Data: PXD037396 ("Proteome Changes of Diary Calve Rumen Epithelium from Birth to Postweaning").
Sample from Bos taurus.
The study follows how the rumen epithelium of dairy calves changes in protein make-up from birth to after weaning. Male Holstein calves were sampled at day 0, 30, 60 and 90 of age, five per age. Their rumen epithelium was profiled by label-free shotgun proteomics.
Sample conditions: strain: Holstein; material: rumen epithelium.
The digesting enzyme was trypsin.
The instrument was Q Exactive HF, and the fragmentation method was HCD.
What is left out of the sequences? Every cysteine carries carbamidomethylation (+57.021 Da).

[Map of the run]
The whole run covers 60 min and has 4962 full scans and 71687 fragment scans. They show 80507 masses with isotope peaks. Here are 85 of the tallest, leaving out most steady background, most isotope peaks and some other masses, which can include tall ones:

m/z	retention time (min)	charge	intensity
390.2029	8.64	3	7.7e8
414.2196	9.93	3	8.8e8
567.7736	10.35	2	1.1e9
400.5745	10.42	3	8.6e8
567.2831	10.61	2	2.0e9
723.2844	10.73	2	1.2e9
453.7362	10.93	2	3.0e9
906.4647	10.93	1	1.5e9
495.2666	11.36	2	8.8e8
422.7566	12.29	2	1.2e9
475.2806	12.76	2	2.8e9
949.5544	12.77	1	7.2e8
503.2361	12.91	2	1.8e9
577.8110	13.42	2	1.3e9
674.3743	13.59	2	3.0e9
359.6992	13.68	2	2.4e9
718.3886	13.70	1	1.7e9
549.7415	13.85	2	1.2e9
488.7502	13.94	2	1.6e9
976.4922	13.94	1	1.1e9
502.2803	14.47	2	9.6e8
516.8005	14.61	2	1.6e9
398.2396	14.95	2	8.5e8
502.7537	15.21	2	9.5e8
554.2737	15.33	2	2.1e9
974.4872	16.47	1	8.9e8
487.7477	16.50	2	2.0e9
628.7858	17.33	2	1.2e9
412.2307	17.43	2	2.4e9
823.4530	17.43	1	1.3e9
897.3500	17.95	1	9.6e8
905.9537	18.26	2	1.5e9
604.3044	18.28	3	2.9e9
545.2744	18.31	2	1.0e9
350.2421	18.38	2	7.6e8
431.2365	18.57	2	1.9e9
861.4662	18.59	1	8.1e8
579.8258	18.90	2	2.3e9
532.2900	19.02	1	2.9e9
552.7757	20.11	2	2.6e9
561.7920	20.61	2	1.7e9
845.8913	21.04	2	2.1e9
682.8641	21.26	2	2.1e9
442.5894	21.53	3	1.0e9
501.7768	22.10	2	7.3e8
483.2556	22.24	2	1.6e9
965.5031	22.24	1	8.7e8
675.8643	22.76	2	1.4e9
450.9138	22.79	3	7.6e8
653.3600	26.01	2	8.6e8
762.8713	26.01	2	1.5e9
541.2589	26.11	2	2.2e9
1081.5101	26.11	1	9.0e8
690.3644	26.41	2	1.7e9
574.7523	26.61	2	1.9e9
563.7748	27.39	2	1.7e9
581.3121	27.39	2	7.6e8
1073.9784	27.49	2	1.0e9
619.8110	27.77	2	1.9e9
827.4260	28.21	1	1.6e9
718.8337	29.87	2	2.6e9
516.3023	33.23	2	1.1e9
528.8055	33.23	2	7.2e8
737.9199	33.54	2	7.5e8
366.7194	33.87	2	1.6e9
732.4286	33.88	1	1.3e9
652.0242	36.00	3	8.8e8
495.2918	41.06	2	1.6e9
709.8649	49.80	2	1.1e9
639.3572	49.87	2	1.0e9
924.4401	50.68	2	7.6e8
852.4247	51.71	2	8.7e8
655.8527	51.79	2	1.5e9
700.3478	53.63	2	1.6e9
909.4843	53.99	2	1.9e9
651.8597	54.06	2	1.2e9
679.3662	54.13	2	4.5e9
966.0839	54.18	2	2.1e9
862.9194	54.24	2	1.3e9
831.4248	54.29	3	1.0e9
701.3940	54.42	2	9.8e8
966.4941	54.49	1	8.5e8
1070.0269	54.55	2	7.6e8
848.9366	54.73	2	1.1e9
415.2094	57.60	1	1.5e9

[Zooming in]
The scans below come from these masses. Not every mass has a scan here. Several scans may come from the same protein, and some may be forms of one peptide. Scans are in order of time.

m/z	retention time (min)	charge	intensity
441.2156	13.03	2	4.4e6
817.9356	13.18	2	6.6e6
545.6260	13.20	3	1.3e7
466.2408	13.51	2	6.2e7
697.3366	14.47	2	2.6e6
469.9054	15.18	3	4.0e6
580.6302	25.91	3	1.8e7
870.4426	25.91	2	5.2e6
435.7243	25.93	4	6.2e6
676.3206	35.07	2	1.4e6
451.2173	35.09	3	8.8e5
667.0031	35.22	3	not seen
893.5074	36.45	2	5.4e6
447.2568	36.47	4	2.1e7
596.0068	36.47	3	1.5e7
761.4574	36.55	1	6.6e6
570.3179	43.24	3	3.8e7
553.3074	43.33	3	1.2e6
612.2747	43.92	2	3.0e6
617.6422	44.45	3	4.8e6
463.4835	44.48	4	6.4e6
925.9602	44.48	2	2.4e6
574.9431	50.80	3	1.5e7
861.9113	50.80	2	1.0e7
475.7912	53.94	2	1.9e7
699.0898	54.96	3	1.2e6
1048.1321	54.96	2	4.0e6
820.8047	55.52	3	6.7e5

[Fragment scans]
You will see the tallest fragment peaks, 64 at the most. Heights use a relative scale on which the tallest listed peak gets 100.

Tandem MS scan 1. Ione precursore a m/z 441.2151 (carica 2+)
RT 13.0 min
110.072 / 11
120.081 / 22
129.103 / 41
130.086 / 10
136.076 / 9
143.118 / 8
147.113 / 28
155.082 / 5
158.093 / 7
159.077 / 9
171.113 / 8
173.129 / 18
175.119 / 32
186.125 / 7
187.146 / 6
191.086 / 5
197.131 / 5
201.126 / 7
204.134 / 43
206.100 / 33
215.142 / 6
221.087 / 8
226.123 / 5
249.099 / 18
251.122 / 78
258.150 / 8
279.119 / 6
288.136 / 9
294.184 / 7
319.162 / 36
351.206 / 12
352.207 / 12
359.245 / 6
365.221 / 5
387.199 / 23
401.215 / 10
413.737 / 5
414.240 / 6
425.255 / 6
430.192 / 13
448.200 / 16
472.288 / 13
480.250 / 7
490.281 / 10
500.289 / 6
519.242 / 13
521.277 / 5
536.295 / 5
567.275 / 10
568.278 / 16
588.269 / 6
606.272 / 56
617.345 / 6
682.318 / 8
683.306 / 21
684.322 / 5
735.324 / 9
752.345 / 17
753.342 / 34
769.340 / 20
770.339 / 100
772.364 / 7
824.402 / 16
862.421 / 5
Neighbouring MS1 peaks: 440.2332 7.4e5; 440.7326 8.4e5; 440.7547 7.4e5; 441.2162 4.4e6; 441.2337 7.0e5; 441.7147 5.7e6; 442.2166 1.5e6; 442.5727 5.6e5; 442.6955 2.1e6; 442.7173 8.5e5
Annotation:
606.27  b5
129.10  y1-H2O
753.34  y6
147.11  y1
130.09  y1-NH3
735.32  b6
258.15  y2-H2O
588.27  b5-H2O
What it could be: {"KQM(ox)AMEK": "40%", "KQMAM(ox)EK": "5%", "anything else": "55%"}
The doubt is over which residue is modified.
Source protein: Outer kinetochore KNL1 complex subunit ZWINT (ZWINT, Q2TBH8), if the peptide is right

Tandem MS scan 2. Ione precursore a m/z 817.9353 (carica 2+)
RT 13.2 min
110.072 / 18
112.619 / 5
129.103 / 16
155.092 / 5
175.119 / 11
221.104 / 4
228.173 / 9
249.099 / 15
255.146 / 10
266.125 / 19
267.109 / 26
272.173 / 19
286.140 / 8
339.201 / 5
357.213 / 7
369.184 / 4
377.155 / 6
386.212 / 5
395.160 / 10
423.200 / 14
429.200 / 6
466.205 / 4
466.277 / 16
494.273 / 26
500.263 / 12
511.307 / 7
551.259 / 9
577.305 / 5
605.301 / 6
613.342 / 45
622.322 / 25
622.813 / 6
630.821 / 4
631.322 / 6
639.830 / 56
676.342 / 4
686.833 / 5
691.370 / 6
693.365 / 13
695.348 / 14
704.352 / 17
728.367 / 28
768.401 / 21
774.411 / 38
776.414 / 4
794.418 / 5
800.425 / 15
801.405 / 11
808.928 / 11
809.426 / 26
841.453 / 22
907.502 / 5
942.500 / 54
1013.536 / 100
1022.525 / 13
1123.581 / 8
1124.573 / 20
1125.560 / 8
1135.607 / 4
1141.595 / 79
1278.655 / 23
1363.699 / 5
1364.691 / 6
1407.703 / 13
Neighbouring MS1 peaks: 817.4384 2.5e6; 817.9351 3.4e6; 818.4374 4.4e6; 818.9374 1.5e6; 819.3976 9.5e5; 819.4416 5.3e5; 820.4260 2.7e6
Annotation:
1013.54  y9
1141.60  y10
639.83  y11++
942.50  y8
613.34  y5
728.37  y6
267.11  EH internal
809.43  precursor-NH3++
494.27  b4
622.32  b5
1278.66  y11
841.45  y7
768.40  y13++
1124.57  y10-NH3
266.13  HQ internal
272.17  y2
110.07  imm(H)
704.35  y12++
466.28  a4
249.10  EH-H2O internal
695.35  y12-H2O++
1407.70  y12
693.37  b6
1022.53  b9
500.26  y4
175.12  y1
808.93  precursor-H2O++
255.15  y2-NH3
228.17  b2
1123.58  y10-H2O
357.21  b3
605.30  b5-NH3
631.32  y11-NH3++
1364.69  b12 M+1
339.20  b3-H2O
907.50  b8
386.21  y3
794.42  b7
1363.70  b12
630.82  y11-H2O++
369.18  y3-NH3
676.34  b6-NH3
776.41  b7-H2O
1135.61  b10
466.21  EHQA internal
What it could be: {"VKEHQATLDINNPR": "99%"}
Source protein: unspecific monooxygenase (CYP2C90, A0AAA9TR99)

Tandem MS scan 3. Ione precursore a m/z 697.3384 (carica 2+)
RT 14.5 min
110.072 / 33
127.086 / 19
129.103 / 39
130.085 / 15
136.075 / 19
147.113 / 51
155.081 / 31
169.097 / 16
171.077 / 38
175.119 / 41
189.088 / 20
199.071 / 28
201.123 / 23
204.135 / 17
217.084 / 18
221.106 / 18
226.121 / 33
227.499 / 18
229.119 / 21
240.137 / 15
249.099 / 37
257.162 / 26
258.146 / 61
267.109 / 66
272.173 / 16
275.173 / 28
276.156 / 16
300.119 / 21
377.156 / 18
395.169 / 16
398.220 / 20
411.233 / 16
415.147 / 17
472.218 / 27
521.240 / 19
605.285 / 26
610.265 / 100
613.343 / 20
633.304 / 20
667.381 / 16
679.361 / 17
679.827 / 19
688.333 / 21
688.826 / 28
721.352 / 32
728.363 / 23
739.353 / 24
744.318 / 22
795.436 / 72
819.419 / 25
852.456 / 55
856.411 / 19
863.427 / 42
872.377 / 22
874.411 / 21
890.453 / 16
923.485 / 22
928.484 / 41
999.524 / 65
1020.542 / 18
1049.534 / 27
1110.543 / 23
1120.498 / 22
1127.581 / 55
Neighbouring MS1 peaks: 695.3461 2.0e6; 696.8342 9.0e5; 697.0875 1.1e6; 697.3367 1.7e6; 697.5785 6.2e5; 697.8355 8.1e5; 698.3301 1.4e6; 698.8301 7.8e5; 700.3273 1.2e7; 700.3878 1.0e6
Annotation:
267.11  b2
999.52  y9
1127.58  y10
928.48  y8
175.12  y1
249.10  b2-H2O
110.07  imm(H)
688.83  precursor-NH3++
728.36  y6
613.34  y5
377.16  b3-H2O
272.17  y2
395.17  b3
What it could be: {"EHQASLDINNPR": "90%"}
Source protein: a variant or close relative of unspecific monooxygenase (CYP2C90, A0AAA9TR99)

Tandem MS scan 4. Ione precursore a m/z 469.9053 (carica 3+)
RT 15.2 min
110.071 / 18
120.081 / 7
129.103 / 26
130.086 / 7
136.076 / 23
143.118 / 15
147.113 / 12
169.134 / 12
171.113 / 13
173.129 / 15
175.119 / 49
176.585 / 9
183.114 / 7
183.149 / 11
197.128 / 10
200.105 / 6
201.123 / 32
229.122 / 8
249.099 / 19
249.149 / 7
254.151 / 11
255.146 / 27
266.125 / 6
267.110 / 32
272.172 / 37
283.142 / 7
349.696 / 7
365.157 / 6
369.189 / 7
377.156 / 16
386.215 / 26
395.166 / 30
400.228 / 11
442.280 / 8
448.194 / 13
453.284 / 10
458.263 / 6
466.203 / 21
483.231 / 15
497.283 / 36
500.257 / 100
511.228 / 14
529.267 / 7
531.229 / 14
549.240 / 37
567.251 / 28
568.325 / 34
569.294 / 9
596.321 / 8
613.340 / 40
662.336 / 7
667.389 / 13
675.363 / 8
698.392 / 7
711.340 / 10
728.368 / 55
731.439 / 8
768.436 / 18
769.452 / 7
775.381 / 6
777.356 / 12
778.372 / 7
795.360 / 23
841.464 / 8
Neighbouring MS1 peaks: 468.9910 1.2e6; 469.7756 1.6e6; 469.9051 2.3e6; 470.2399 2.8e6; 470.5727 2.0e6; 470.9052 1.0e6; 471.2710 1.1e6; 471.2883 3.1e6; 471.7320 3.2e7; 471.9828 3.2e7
Against scan 2, this peptide measures about 227.16 Da lighter. Shared peaks include that scan's y1, y2, y3, y4, y5 and y6. Moved by the same mass: that scan's b4 to 267.11 (b2 here), b5 to 395.17 (b3 here), b6 to 466.20 (b4 here), b7 to 567.25 (b5 here), b9 to 795.36 (b7 here).
Annotation:
500.26  y4
728.37  y6
175.12  y1
613.34  y5
272.17  y2
549.24  b5-H2O
267.11  b2
395.17  b3
567.25  b5
255.15  y2-NH3
386.22  y3
795.36  b7
466.20  b4
249.10  b2-H2O
110.07  imm(H)
377.16  b3-H2O
483.23  y4-NH3
448.19  b4-H2O
777.36  b7-H2O
711.34  y6-NH3
596.32  y5-NH3
369.19  y3-NH3
266.13  HQ internal
What it could be: {"EHQATLDINNPR": "99%"}
Source protein: unspecific monooxygenase (CYP2C90, A0AAA9TR99)

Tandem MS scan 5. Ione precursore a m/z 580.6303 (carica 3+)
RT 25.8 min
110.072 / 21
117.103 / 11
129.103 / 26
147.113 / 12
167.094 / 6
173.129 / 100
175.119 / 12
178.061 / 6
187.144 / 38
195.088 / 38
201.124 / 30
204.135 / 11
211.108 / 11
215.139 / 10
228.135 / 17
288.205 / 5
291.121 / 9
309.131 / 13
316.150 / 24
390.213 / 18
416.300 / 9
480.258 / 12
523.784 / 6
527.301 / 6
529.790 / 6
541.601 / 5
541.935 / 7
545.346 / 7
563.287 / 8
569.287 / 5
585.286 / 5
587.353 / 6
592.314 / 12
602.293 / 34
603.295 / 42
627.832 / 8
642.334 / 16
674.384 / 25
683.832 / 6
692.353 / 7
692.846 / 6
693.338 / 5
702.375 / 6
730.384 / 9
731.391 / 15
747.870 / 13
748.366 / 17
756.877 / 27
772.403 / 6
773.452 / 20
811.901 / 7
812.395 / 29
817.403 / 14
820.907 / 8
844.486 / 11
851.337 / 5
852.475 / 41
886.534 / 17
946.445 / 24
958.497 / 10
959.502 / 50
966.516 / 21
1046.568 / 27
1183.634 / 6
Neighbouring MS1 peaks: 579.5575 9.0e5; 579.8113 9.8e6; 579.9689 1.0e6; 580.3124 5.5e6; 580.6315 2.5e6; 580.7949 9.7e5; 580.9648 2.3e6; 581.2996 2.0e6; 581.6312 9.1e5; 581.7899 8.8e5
Annotation:
812.40  y13-NH3++
1046.57  y8
756.88  y12++
129.10  y1-H2O
674.38  y5
110.07  imm(H)
773.45  y6
748.37  y12-NH3++
228.14  b2
886.53  y7
747.87  y12-H2O++
147.11  y1
592.31  y9++
211.11  b2-NH3
416.30  y3
627.83  y10++
820.91  y13++
545.35  y4
811.90  y13-H2O++
692.35  y11++
1183.63  y9
683.83  y11-NH3++
523.78  y8++
What it could be: {"VQEEAHCLVEELRK": "99%"}
Source protein: unspecific monooxygenase (CYP2C90, A0AAA9TR99)

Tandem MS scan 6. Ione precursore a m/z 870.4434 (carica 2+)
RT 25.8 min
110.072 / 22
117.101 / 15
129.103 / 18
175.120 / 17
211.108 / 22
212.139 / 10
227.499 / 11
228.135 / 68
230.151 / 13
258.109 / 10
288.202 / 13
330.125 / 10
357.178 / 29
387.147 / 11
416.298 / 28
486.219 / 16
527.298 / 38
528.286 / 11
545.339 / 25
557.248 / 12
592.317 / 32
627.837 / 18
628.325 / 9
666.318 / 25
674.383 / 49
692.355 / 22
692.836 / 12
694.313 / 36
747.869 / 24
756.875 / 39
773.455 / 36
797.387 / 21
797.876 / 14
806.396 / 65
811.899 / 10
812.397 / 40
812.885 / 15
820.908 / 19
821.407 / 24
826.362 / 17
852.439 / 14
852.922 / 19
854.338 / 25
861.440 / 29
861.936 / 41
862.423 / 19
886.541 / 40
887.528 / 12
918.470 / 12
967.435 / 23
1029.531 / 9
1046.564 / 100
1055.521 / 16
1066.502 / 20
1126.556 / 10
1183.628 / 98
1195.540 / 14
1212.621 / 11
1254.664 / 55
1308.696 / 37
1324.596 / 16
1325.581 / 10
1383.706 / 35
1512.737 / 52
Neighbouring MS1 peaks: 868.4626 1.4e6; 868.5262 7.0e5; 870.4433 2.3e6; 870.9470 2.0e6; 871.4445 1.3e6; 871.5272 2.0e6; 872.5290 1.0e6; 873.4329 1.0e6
The same neutral mass as scan 5, at another charge and at about the same time. Shared peaks include that scan's y7, y8, y9, y9++, y10++, y11++, y12++ and y13++.
Annotation:
1046.56  y8
1183.63  y9
228.14  b2
1254.66  y10
1512.74  y12
674.38  y5
861.94  precursor-NH3++
812.40  y13-NH3++
886.54  y7
756.88  y12++
694.31  b6
773.46  y6
1383.71  y11
592.32  y9++
861.44  precursor-H2O++
357.18  b3
416.30  y3
666.32  a6
854.34  b7
545.34  y4
747.87  y12-H2O++
821.41  y13++ M+1
967.44  b8
211.11  b2-NH3
110.07  imm(H)
692.36  y11++
797.39  b13++
1066.50  b9
820.91  y13++
129.10  y1-H2O
627.84  y10++
486.22  b4
1324.60  b11
1195.54  b10
557.25  b5
258.11  QE internal
811.90  y13-H2O++
1029.53  y8-NH3
What it could be: {"VQEEAHCLVEELRK": "99%"}
Source protein: unspecific monooxygenase (CYP2C90, A0AAA9TR99)

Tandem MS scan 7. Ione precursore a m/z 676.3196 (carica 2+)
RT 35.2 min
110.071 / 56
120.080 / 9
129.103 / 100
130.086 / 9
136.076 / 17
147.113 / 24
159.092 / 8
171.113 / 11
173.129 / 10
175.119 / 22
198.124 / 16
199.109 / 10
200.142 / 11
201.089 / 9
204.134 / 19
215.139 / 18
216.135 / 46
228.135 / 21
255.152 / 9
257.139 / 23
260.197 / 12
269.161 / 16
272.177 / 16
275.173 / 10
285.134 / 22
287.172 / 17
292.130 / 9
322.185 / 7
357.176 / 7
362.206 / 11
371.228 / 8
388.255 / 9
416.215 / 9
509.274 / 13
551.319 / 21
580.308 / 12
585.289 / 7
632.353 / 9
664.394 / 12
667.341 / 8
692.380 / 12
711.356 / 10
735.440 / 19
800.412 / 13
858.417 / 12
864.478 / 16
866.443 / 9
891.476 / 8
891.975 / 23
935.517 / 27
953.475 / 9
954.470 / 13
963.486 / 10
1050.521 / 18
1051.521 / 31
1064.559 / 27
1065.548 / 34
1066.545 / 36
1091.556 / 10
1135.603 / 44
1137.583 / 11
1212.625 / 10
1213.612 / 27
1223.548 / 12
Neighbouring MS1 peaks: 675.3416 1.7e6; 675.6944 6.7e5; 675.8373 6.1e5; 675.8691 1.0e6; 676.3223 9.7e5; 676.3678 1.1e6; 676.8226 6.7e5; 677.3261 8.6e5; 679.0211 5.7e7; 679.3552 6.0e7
Annotation:
129.10  y1-H2O
216.14  b2
147.11  y1
204.13  y2
136.08  imm(Y)
198.12  b2-H2O
509.27  y5
1223.55  y11
858.42  y8
580.31  y6
362.21  y4
275.17  y3
199.11  b2-NH3
711.36  y7
130.09  y1-NH3
120.08  imm(F)
What it could be: {"KSDYFMAFSAGK": "99%"}
Source protein: unspecific monooxygenase (CYP2C90, A0AAA9TR99)
Likely interfering peptide: SKAEAEALYQIK, 2+, precursor 675.87. Ions: y2 260.20, b3 287.17, y3 388.26, b4 416.22, y4 551.32, y6 735.44, b8 800.41, y8 935.52, b9 963.49, y9 1064.56, y10 1135.60

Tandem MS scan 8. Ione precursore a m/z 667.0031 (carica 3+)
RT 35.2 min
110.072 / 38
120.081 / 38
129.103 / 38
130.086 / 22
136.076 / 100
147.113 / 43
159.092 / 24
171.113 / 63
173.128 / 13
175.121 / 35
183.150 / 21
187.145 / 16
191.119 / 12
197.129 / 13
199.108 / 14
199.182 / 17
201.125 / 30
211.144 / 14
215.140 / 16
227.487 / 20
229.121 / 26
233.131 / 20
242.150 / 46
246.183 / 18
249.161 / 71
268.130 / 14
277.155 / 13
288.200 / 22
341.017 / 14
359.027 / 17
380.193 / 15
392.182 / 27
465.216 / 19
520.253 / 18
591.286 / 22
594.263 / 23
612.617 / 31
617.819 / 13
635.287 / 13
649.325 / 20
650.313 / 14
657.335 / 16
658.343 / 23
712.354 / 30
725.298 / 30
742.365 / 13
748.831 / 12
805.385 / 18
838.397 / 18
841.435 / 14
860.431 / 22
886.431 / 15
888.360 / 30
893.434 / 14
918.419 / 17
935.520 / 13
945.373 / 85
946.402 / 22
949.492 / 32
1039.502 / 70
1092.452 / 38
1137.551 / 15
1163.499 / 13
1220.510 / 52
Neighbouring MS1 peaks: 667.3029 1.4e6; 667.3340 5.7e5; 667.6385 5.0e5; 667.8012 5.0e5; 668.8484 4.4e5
Annotation:
136.08  imm(Y)
249.16  a2
1039.50  y9
147.11  y1
129.10  y1-H2O
110.07  imm(H)
712.35  y13++
392.18  b3
130.09  y1-NH3
246.18  y2
805.39  y7
520.25  y9++
277.16  b2
635.29  y5
What it could be: {"YIDLAPTSVPHAVNCDVK": "90%"}
Source protein: a variant or close relative of unspecific monooxygenase (CYP2C90, A0AAA9TR99)
Likely interfering peptide: IGAFGYMECSAK, 2+, precursor 667.30. Ions: b2 171.11, b3 242.15, y4 465.22, y6 725.30, y7 888.36, y9 1092.45, y11 1220.51

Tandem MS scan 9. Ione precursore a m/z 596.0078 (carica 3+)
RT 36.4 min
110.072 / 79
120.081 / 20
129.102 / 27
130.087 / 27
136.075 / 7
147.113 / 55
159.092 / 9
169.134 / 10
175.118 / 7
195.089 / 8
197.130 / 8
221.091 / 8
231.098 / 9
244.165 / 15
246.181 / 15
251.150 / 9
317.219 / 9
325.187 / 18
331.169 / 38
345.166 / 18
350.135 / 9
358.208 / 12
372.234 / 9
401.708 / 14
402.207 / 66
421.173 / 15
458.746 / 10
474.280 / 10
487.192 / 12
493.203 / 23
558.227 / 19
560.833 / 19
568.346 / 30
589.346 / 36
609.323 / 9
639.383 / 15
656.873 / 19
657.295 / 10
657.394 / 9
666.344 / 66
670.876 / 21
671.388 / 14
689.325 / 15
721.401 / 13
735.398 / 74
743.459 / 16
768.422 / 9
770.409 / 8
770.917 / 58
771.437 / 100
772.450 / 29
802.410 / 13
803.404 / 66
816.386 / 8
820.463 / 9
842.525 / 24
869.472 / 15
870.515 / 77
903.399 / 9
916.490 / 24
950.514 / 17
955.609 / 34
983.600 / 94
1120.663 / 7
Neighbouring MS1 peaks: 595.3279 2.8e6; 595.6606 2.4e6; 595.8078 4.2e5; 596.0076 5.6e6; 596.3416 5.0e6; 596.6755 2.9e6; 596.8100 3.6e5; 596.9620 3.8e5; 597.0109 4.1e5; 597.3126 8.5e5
Annotation:
983.60  b9
110.07  imm(H)
870.52  b8
735.40  b13++
803.40  y7
402.21  y7++
666.34  y6
770.92  b14++
147.11  y1
589.35  b11++
955.61  a9
129.10  y1-H2O
130.09  y1-NH3
842.53  a8
916.49  y8
670.88  b12++
120.08  imm(F)
560.83  b10++
656.87  y12++
421.17  GYEA internal
246.18  y2
487.19  HGYE internal
474.28  b4
458.75  y8++
251.15  LH internal
820.46  b15++
609.32  y5
317.22  y3
350.14  GYE internal
221.09  GY internal
195.09  HG internal
1120.66  b10
136.08  imm(Y)
What it could be: {"FGLRPTVVLHGYEAVK": "99%"}
Source protein: unspecific monooxygenase (CYP2C90, A0AAA9TR99)

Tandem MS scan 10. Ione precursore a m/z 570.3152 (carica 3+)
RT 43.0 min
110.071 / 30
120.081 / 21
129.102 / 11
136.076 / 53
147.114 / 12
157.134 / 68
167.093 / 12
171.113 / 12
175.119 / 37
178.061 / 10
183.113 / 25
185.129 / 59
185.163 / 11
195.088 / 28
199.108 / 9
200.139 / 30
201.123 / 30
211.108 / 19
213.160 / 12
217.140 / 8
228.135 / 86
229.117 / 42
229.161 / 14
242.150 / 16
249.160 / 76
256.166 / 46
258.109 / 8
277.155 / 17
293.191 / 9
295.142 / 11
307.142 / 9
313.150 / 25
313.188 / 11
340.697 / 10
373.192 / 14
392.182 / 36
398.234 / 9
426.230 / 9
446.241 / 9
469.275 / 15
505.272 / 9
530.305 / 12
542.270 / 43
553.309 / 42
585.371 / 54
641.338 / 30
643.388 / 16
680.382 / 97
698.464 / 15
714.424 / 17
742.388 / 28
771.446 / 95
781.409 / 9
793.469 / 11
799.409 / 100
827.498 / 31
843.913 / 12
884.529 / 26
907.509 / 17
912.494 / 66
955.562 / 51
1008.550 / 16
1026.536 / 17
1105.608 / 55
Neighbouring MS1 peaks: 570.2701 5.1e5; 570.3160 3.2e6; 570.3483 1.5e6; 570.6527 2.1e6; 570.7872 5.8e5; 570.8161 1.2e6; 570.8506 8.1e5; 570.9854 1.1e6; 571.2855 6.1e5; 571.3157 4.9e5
Annotation:
680.38  y6
249.16  a2
1105.61  y10
136.08  imm(Y)
553.31  y10++
175.12  y1
392.18  b3
110.07  imm(H)
313.15  PTN internal
907.51  y8
277.16  b2
1008.55  y9
295.14  PTN-H2O internal
793.47  y7
340.70  y6++
505.27  b4
What it could be: {"YIDLVPTNLPHAVTR": "99%"}
Source protein: unspecific monooxygenase (CYP2C90, A0AAA9TR99)

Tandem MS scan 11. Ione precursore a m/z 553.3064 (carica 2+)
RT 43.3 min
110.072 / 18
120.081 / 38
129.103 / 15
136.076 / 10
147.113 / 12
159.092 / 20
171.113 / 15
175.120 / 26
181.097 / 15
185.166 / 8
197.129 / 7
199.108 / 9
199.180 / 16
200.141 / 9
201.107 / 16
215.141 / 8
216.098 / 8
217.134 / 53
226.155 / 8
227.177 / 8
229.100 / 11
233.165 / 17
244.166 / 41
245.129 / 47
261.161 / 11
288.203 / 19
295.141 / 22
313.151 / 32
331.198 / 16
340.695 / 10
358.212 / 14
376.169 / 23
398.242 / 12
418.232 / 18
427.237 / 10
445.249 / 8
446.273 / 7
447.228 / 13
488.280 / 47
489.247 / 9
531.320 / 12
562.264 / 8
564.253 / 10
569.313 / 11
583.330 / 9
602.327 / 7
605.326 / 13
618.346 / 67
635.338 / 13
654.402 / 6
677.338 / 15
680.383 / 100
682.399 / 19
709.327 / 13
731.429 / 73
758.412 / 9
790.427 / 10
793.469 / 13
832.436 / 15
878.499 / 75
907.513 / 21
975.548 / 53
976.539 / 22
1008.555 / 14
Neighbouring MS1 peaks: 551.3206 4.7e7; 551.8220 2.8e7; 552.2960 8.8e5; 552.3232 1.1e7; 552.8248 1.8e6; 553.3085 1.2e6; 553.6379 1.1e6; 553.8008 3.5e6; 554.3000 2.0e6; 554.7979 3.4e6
Compared with scan 10, the neutral mass is about 603.33 Da lighter. Recurring here: scan 10's y1, y6, y6++, y7, y8 and y9.
Annotation:
680.38  y6
313.15  b3
175.12  y1
295.14  b3-H2O
907.51  y8
110.07  imm(H)
181.10  b2-H2O
171.11  a2
358.21  y3-NH3
1008.56  y9
793.47  y7
340.70  y6++
199.11  b2
583.33  y5
445.25  y8-H2O++
446.27  y4
What it could be: {"PTNLPHAVTR": "99%"}
Source protein: unspecific monooxygenase (CYP2C90, A0AAA9TR99)

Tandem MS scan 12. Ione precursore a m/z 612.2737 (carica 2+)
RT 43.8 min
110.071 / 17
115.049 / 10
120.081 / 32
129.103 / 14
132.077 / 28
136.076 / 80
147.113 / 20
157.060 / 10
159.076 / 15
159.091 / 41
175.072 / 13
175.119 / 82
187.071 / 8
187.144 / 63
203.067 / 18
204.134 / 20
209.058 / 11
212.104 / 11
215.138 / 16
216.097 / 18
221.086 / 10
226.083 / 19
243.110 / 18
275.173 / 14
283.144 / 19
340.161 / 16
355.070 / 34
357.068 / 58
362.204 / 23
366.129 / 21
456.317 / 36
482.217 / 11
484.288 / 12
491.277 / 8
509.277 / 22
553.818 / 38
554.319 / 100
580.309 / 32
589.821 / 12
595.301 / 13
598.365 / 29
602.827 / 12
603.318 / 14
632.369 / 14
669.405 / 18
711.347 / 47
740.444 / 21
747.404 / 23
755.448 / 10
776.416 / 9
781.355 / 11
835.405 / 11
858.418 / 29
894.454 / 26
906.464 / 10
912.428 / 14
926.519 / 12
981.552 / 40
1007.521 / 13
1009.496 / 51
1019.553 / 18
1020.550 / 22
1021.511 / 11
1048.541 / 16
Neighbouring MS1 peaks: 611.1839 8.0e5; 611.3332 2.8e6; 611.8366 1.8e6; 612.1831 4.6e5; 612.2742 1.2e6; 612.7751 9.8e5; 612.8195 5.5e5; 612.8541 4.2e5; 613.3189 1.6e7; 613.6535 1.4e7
Compared with scan 7, the neutral mass is about 128.09 Da lighter. The peaks in common include scan 7's y1, y2, y3, y4, y5, y6, y7 and y8.
Annotation:
136.08  imm(Y)
711.35  y7
120.08  imm(F)
580.31  y6
858.42  y8
362.20  y4
509.28  y5
366.13  b3
204.13  y2
147.11  y1
216.10  SAG internal
203.07  b2
129.10  y1-H2O
275.17  y3
175.07  a2
What it could be: {"SDYFMAFSAGK": "99%"}
Source protein: unspecific monooxygenase (CYP2C90, A0AAA9TR99)

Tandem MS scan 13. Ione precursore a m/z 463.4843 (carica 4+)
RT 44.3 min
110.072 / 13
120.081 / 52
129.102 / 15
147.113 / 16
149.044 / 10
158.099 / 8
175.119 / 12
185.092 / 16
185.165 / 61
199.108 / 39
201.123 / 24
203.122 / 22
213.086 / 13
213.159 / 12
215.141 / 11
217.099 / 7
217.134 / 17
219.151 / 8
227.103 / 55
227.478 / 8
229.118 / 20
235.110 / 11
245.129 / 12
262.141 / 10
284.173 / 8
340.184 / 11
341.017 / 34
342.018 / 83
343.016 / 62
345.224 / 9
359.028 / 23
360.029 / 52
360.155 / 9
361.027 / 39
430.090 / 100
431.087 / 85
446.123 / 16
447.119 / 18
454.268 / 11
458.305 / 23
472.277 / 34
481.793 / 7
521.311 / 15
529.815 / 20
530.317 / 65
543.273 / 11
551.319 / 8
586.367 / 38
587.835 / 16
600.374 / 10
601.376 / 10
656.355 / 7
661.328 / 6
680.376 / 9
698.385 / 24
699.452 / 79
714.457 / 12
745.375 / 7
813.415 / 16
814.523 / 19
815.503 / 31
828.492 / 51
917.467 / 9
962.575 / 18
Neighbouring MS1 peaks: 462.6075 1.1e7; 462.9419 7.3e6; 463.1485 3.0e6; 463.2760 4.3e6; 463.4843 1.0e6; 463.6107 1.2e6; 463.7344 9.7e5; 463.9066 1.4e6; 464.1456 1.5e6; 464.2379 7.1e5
Annotation:
120.08  imm(F)
147.11  y1
129.10  y1-H2O
110.07  imm(H)
680.38  y6
219.15  a2
745.38  y13++
661.33  y11++
What it could be: {"VFDPAHFLDESGNFKK": "90%"}
Source protein: unspecific monooxygenase (CYP2C90, A0AAA9TR99)

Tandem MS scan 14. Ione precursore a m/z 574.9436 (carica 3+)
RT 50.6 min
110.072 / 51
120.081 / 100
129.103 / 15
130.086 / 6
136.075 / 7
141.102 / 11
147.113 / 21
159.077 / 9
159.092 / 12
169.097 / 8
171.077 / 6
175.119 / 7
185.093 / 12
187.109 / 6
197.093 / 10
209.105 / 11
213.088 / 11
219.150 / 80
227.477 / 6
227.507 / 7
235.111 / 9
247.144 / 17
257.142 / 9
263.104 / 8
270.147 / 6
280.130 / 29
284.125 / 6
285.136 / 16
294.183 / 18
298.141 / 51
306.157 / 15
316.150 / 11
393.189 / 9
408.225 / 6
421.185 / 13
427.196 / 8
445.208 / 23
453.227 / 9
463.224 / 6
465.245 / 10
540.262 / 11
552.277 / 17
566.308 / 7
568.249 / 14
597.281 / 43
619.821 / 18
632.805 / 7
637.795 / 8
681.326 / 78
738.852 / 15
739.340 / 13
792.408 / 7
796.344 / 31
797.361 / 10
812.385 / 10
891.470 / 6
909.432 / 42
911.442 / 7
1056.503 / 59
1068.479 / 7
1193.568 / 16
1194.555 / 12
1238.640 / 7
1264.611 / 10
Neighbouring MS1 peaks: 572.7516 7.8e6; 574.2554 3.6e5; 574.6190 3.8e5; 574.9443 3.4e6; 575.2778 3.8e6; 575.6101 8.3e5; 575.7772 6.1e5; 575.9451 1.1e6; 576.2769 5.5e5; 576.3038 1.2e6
Relative to scan 13, the neutral mass is about 128.10 Da lighter. The peaks in common include that scan's y1. Moved by the same mass, divided by the ion's charge: that scan's y6 to 552.28 (y5 here), y11++ to 597.28 (y10++ here).
Annotation:
120.08  imm(F)
219.15  a2
681.33  y6
1056.50  y9
110.07  imm(H)
597.28  y10++
909.43  y8
796.34  y7
147.11  y1
294.18  y2
247.14  b2
552.28  y5
1193.57  y10
285.14  HF internal
306.16  PAH internal
129.10  y1-H2O
738.85  y13++
421.19  DPAH internal
185.09  DP-CO internal
213.09  DP internal
141.10  PA-CO internal
209.11  AH internal
1264.61  y11
812.39  y14++
465.25  y4
453.23  PAHF internal
257.14  HF-CO internal
235.11  FD-CO internal
263.10  FD internal
169.10  PA internal
566.31  PAHFL internal
632.81  y11++
130.09  y1-NH3
408.23  y3
284.13  DPA internal
What it could be: {"VFDPAHFLDESGNFK": "99%"}
Source protein: unspecific monooxygenase (CYP2C90, A0AAA9TR99)

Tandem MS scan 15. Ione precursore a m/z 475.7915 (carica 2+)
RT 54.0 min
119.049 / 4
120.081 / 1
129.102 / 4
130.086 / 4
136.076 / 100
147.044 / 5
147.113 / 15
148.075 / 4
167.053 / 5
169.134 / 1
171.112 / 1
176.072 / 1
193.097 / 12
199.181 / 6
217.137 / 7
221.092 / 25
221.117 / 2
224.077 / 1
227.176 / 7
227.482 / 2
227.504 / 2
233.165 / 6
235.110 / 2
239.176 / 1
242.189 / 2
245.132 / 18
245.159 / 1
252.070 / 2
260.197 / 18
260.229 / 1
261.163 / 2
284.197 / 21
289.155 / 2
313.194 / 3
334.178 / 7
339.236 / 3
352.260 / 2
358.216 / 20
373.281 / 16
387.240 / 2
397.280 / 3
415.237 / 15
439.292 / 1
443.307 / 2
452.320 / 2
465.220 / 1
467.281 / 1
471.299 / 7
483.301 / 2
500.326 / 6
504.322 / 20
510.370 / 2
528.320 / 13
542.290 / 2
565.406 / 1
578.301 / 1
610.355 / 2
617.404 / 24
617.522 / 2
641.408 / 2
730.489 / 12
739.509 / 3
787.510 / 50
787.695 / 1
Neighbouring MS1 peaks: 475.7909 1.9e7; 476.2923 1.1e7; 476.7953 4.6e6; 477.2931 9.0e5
Annotation:
136.08  imm(Y)
787.51  y7
221.09  b2
617.40  y5
284.20  GLL internal
504.32  y4
358.22  LLM internal
245.13  LM internal
260.20  y2
373.28  y3
147.11  y1
415.24  GLLM internal
193.10  a2
730.49  y6
227.18  LL internal
334.18  b3
217.14  LM-CO internal
471.30  LLML internal
199.18  LL-CO internal
129.10  y1-H2O
130.09  y1-NH3
467.28  precursor-NH3++
578.30  b5
171.11  GL internal
What it could be: {"YGLLMLLK": "99%"}
Source protein: unspecific monooxygenase (CYP2C90, A0AAA9TR99)

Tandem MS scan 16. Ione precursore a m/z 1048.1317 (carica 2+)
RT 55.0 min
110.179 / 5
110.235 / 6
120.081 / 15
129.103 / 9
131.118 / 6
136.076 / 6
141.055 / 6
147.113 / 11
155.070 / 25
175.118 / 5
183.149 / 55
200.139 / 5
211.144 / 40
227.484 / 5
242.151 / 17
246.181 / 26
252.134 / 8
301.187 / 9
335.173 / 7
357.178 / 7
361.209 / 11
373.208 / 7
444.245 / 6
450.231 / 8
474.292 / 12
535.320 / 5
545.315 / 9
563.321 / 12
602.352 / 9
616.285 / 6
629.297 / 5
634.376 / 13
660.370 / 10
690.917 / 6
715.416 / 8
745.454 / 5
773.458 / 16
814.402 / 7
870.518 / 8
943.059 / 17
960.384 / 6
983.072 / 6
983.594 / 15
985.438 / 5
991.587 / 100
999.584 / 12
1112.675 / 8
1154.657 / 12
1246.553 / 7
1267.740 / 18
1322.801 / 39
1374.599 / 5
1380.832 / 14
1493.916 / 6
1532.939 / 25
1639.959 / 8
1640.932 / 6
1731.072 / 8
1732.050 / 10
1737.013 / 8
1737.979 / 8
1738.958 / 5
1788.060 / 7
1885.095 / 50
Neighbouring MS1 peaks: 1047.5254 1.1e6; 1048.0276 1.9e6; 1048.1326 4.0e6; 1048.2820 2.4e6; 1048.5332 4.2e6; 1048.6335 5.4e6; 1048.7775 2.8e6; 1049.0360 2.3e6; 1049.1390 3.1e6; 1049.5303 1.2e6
Annotation:
991.59  y19++
183.15  a2
1885.10  y18
211.14  b2
1322.80  y12
246.18  y2
1532.94  y14
1267.74  b13
242.15  LQ internal
943.06  y18++
773.46  b8
983.59  b10
1380.83  b14
999.58  y9
563.32  b6
474.29  y4
147.11  y1
361.21  y3
660.37  b7
602.35  y5
129.10  y1-H2O
545.32  b6-H2O
252.13  PPG internal
870.52  b9
1112.68  y10
357.18  QLD internal
1788.06  y17
983.07  y19-NH3++
1493.92  b15
535.32  a6
What it could be: {"LPPGPTPLPILGNILQLDVK": "99%"}
Source protein: unspecific monooxygenase (CYP2C90, A0AAA9TR99)

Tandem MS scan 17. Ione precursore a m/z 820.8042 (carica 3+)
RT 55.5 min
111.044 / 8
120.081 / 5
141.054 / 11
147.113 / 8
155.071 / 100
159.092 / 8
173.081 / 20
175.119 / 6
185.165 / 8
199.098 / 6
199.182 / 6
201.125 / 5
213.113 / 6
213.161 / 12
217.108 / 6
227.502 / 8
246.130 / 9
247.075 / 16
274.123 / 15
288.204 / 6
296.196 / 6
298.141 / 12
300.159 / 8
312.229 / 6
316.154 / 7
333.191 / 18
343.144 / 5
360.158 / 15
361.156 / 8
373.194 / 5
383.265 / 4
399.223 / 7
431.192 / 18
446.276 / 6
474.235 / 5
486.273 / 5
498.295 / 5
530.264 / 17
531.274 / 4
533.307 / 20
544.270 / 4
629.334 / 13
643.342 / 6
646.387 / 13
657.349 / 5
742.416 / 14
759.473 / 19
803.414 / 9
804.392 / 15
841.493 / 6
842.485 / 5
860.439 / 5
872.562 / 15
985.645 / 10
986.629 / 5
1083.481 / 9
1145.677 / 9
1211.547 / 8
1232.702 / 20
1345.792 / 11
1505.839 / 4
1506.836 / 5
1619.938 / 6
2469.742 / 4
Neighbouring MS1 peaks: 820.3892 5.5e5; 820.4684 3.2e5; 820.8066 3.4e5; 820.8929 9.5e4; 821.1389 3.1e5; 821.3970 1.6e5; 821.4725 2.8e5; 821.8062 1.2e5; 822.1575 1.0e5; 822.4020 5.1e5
Annotation:
533.31  y4
1232.70  y10
759.47  y6
333.19  y2
431.19  b4
530.26  b5
247.08  b2
872.56  y7
360.16  b3
742.42  b7
646.39  y5
629.33  b6
1345.79  y11
985.65  y8
1145.68  y9
147.11  y1
361.16  CLS internal
159.09  imm(W)
399.22  DLAV internal
312.23  VVL internal
446.28  y3
841.49  b8
1506.84  y12 M+1
486.27  LVLC internal
474.24  LCLS internal
343.14  CLS-H2O internal
383.27  LAVV internal
1505.84  y12
What it could be: {"MDLAVVLVLCLSCLLLLSLWK via the M+1 peak": "99%"}
Source protein: unspecific monooxygenase (CYP2C90, A0AAA9TR99)

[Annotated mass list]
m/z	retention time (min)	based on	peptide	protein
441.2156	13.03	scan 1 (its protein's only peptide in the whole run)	KQM(ox)AMEK (only a guess)	ZWINT, if the peptide is right (rests on one peptide)
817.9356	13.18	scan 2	VKEHQATLDINNPR	CYP2C90
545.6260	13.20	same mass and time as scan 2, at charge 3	VKEHQATLDINNPR	CYP2C90
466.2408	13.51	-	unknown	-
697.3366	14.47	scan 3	EHQASLDINNPR	a variant or close relative of CYP2C90
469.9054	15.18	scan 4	EHQATLDINNPR	CYP2C90
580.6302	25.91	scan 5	VQEEAHCLVEELRK	CYP2C90
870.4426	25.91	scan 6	VQEEAHCLVEELRK	CYP2C90
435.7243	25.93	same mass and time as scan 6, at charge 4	VQEEAHCLVEELRK	CYP2C90
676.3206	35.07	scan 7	KSDYFMAFSAGK	CYP2C90
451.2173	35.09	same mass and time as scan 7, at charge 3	KSDYFMAFSAGK	CYP2C90
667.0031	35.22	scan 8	YIDLAPTSVPHAVNCDVK	a variant or close relative of CYP2C90
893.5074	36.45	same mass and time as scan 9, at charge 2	FGLRPTVVLHGYEAVK	CYP2C90
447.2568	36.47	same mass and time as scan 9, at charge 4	FGLRPTVVLHGYEAVK	CYP2C90
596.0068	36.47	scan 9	FGLRPTVVLHGYEAVK	CYP2C90
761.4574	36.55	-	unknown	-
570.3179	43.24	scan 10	YIDLVPTNLPHAVTR	CYP2C90
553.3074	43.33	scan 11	PTNLPHAVTR	CYP2C90
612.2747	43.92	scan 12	SDYFMAFSAGK	CYP2C90
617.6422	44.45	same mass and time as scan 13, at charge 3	VFDPAHFLDESGNFKK	CYP2C90
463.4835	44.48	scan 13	VFDPAHFLDESGNFKK	CYP2C90
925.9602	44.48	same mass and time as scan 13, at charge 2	VFDPAHFLDESGNFKK	CYP2C90
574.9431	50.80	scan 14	VFDPAHFLDESGNFK	CYP2C90
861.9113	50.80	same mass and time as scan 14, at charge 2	VFDPAHFLDESGNFK	CYP2C90
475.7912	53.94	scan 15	YGLLMLLK	CYP2C90
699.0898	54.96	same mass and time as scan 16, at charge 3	LPPGPTPLPILGNILQLDVK	CYP2C90
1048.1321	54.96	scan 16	LPPGPTPLPILGNILQLDVK	CYP2C90
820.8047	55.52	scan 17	MDLAVVLVLCLSCLLLLSLWK via the M+1 peak	CYP2C90

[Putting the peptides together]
- Scans 2, 3, 4, 5, 6, 7, 8, 9, 10, 11, 12, 13, 14, 15, 16 and 17: 15 peptides of unspecific monooxygenase (CYP2C90, A0AAA9TR99) or of its close relatives.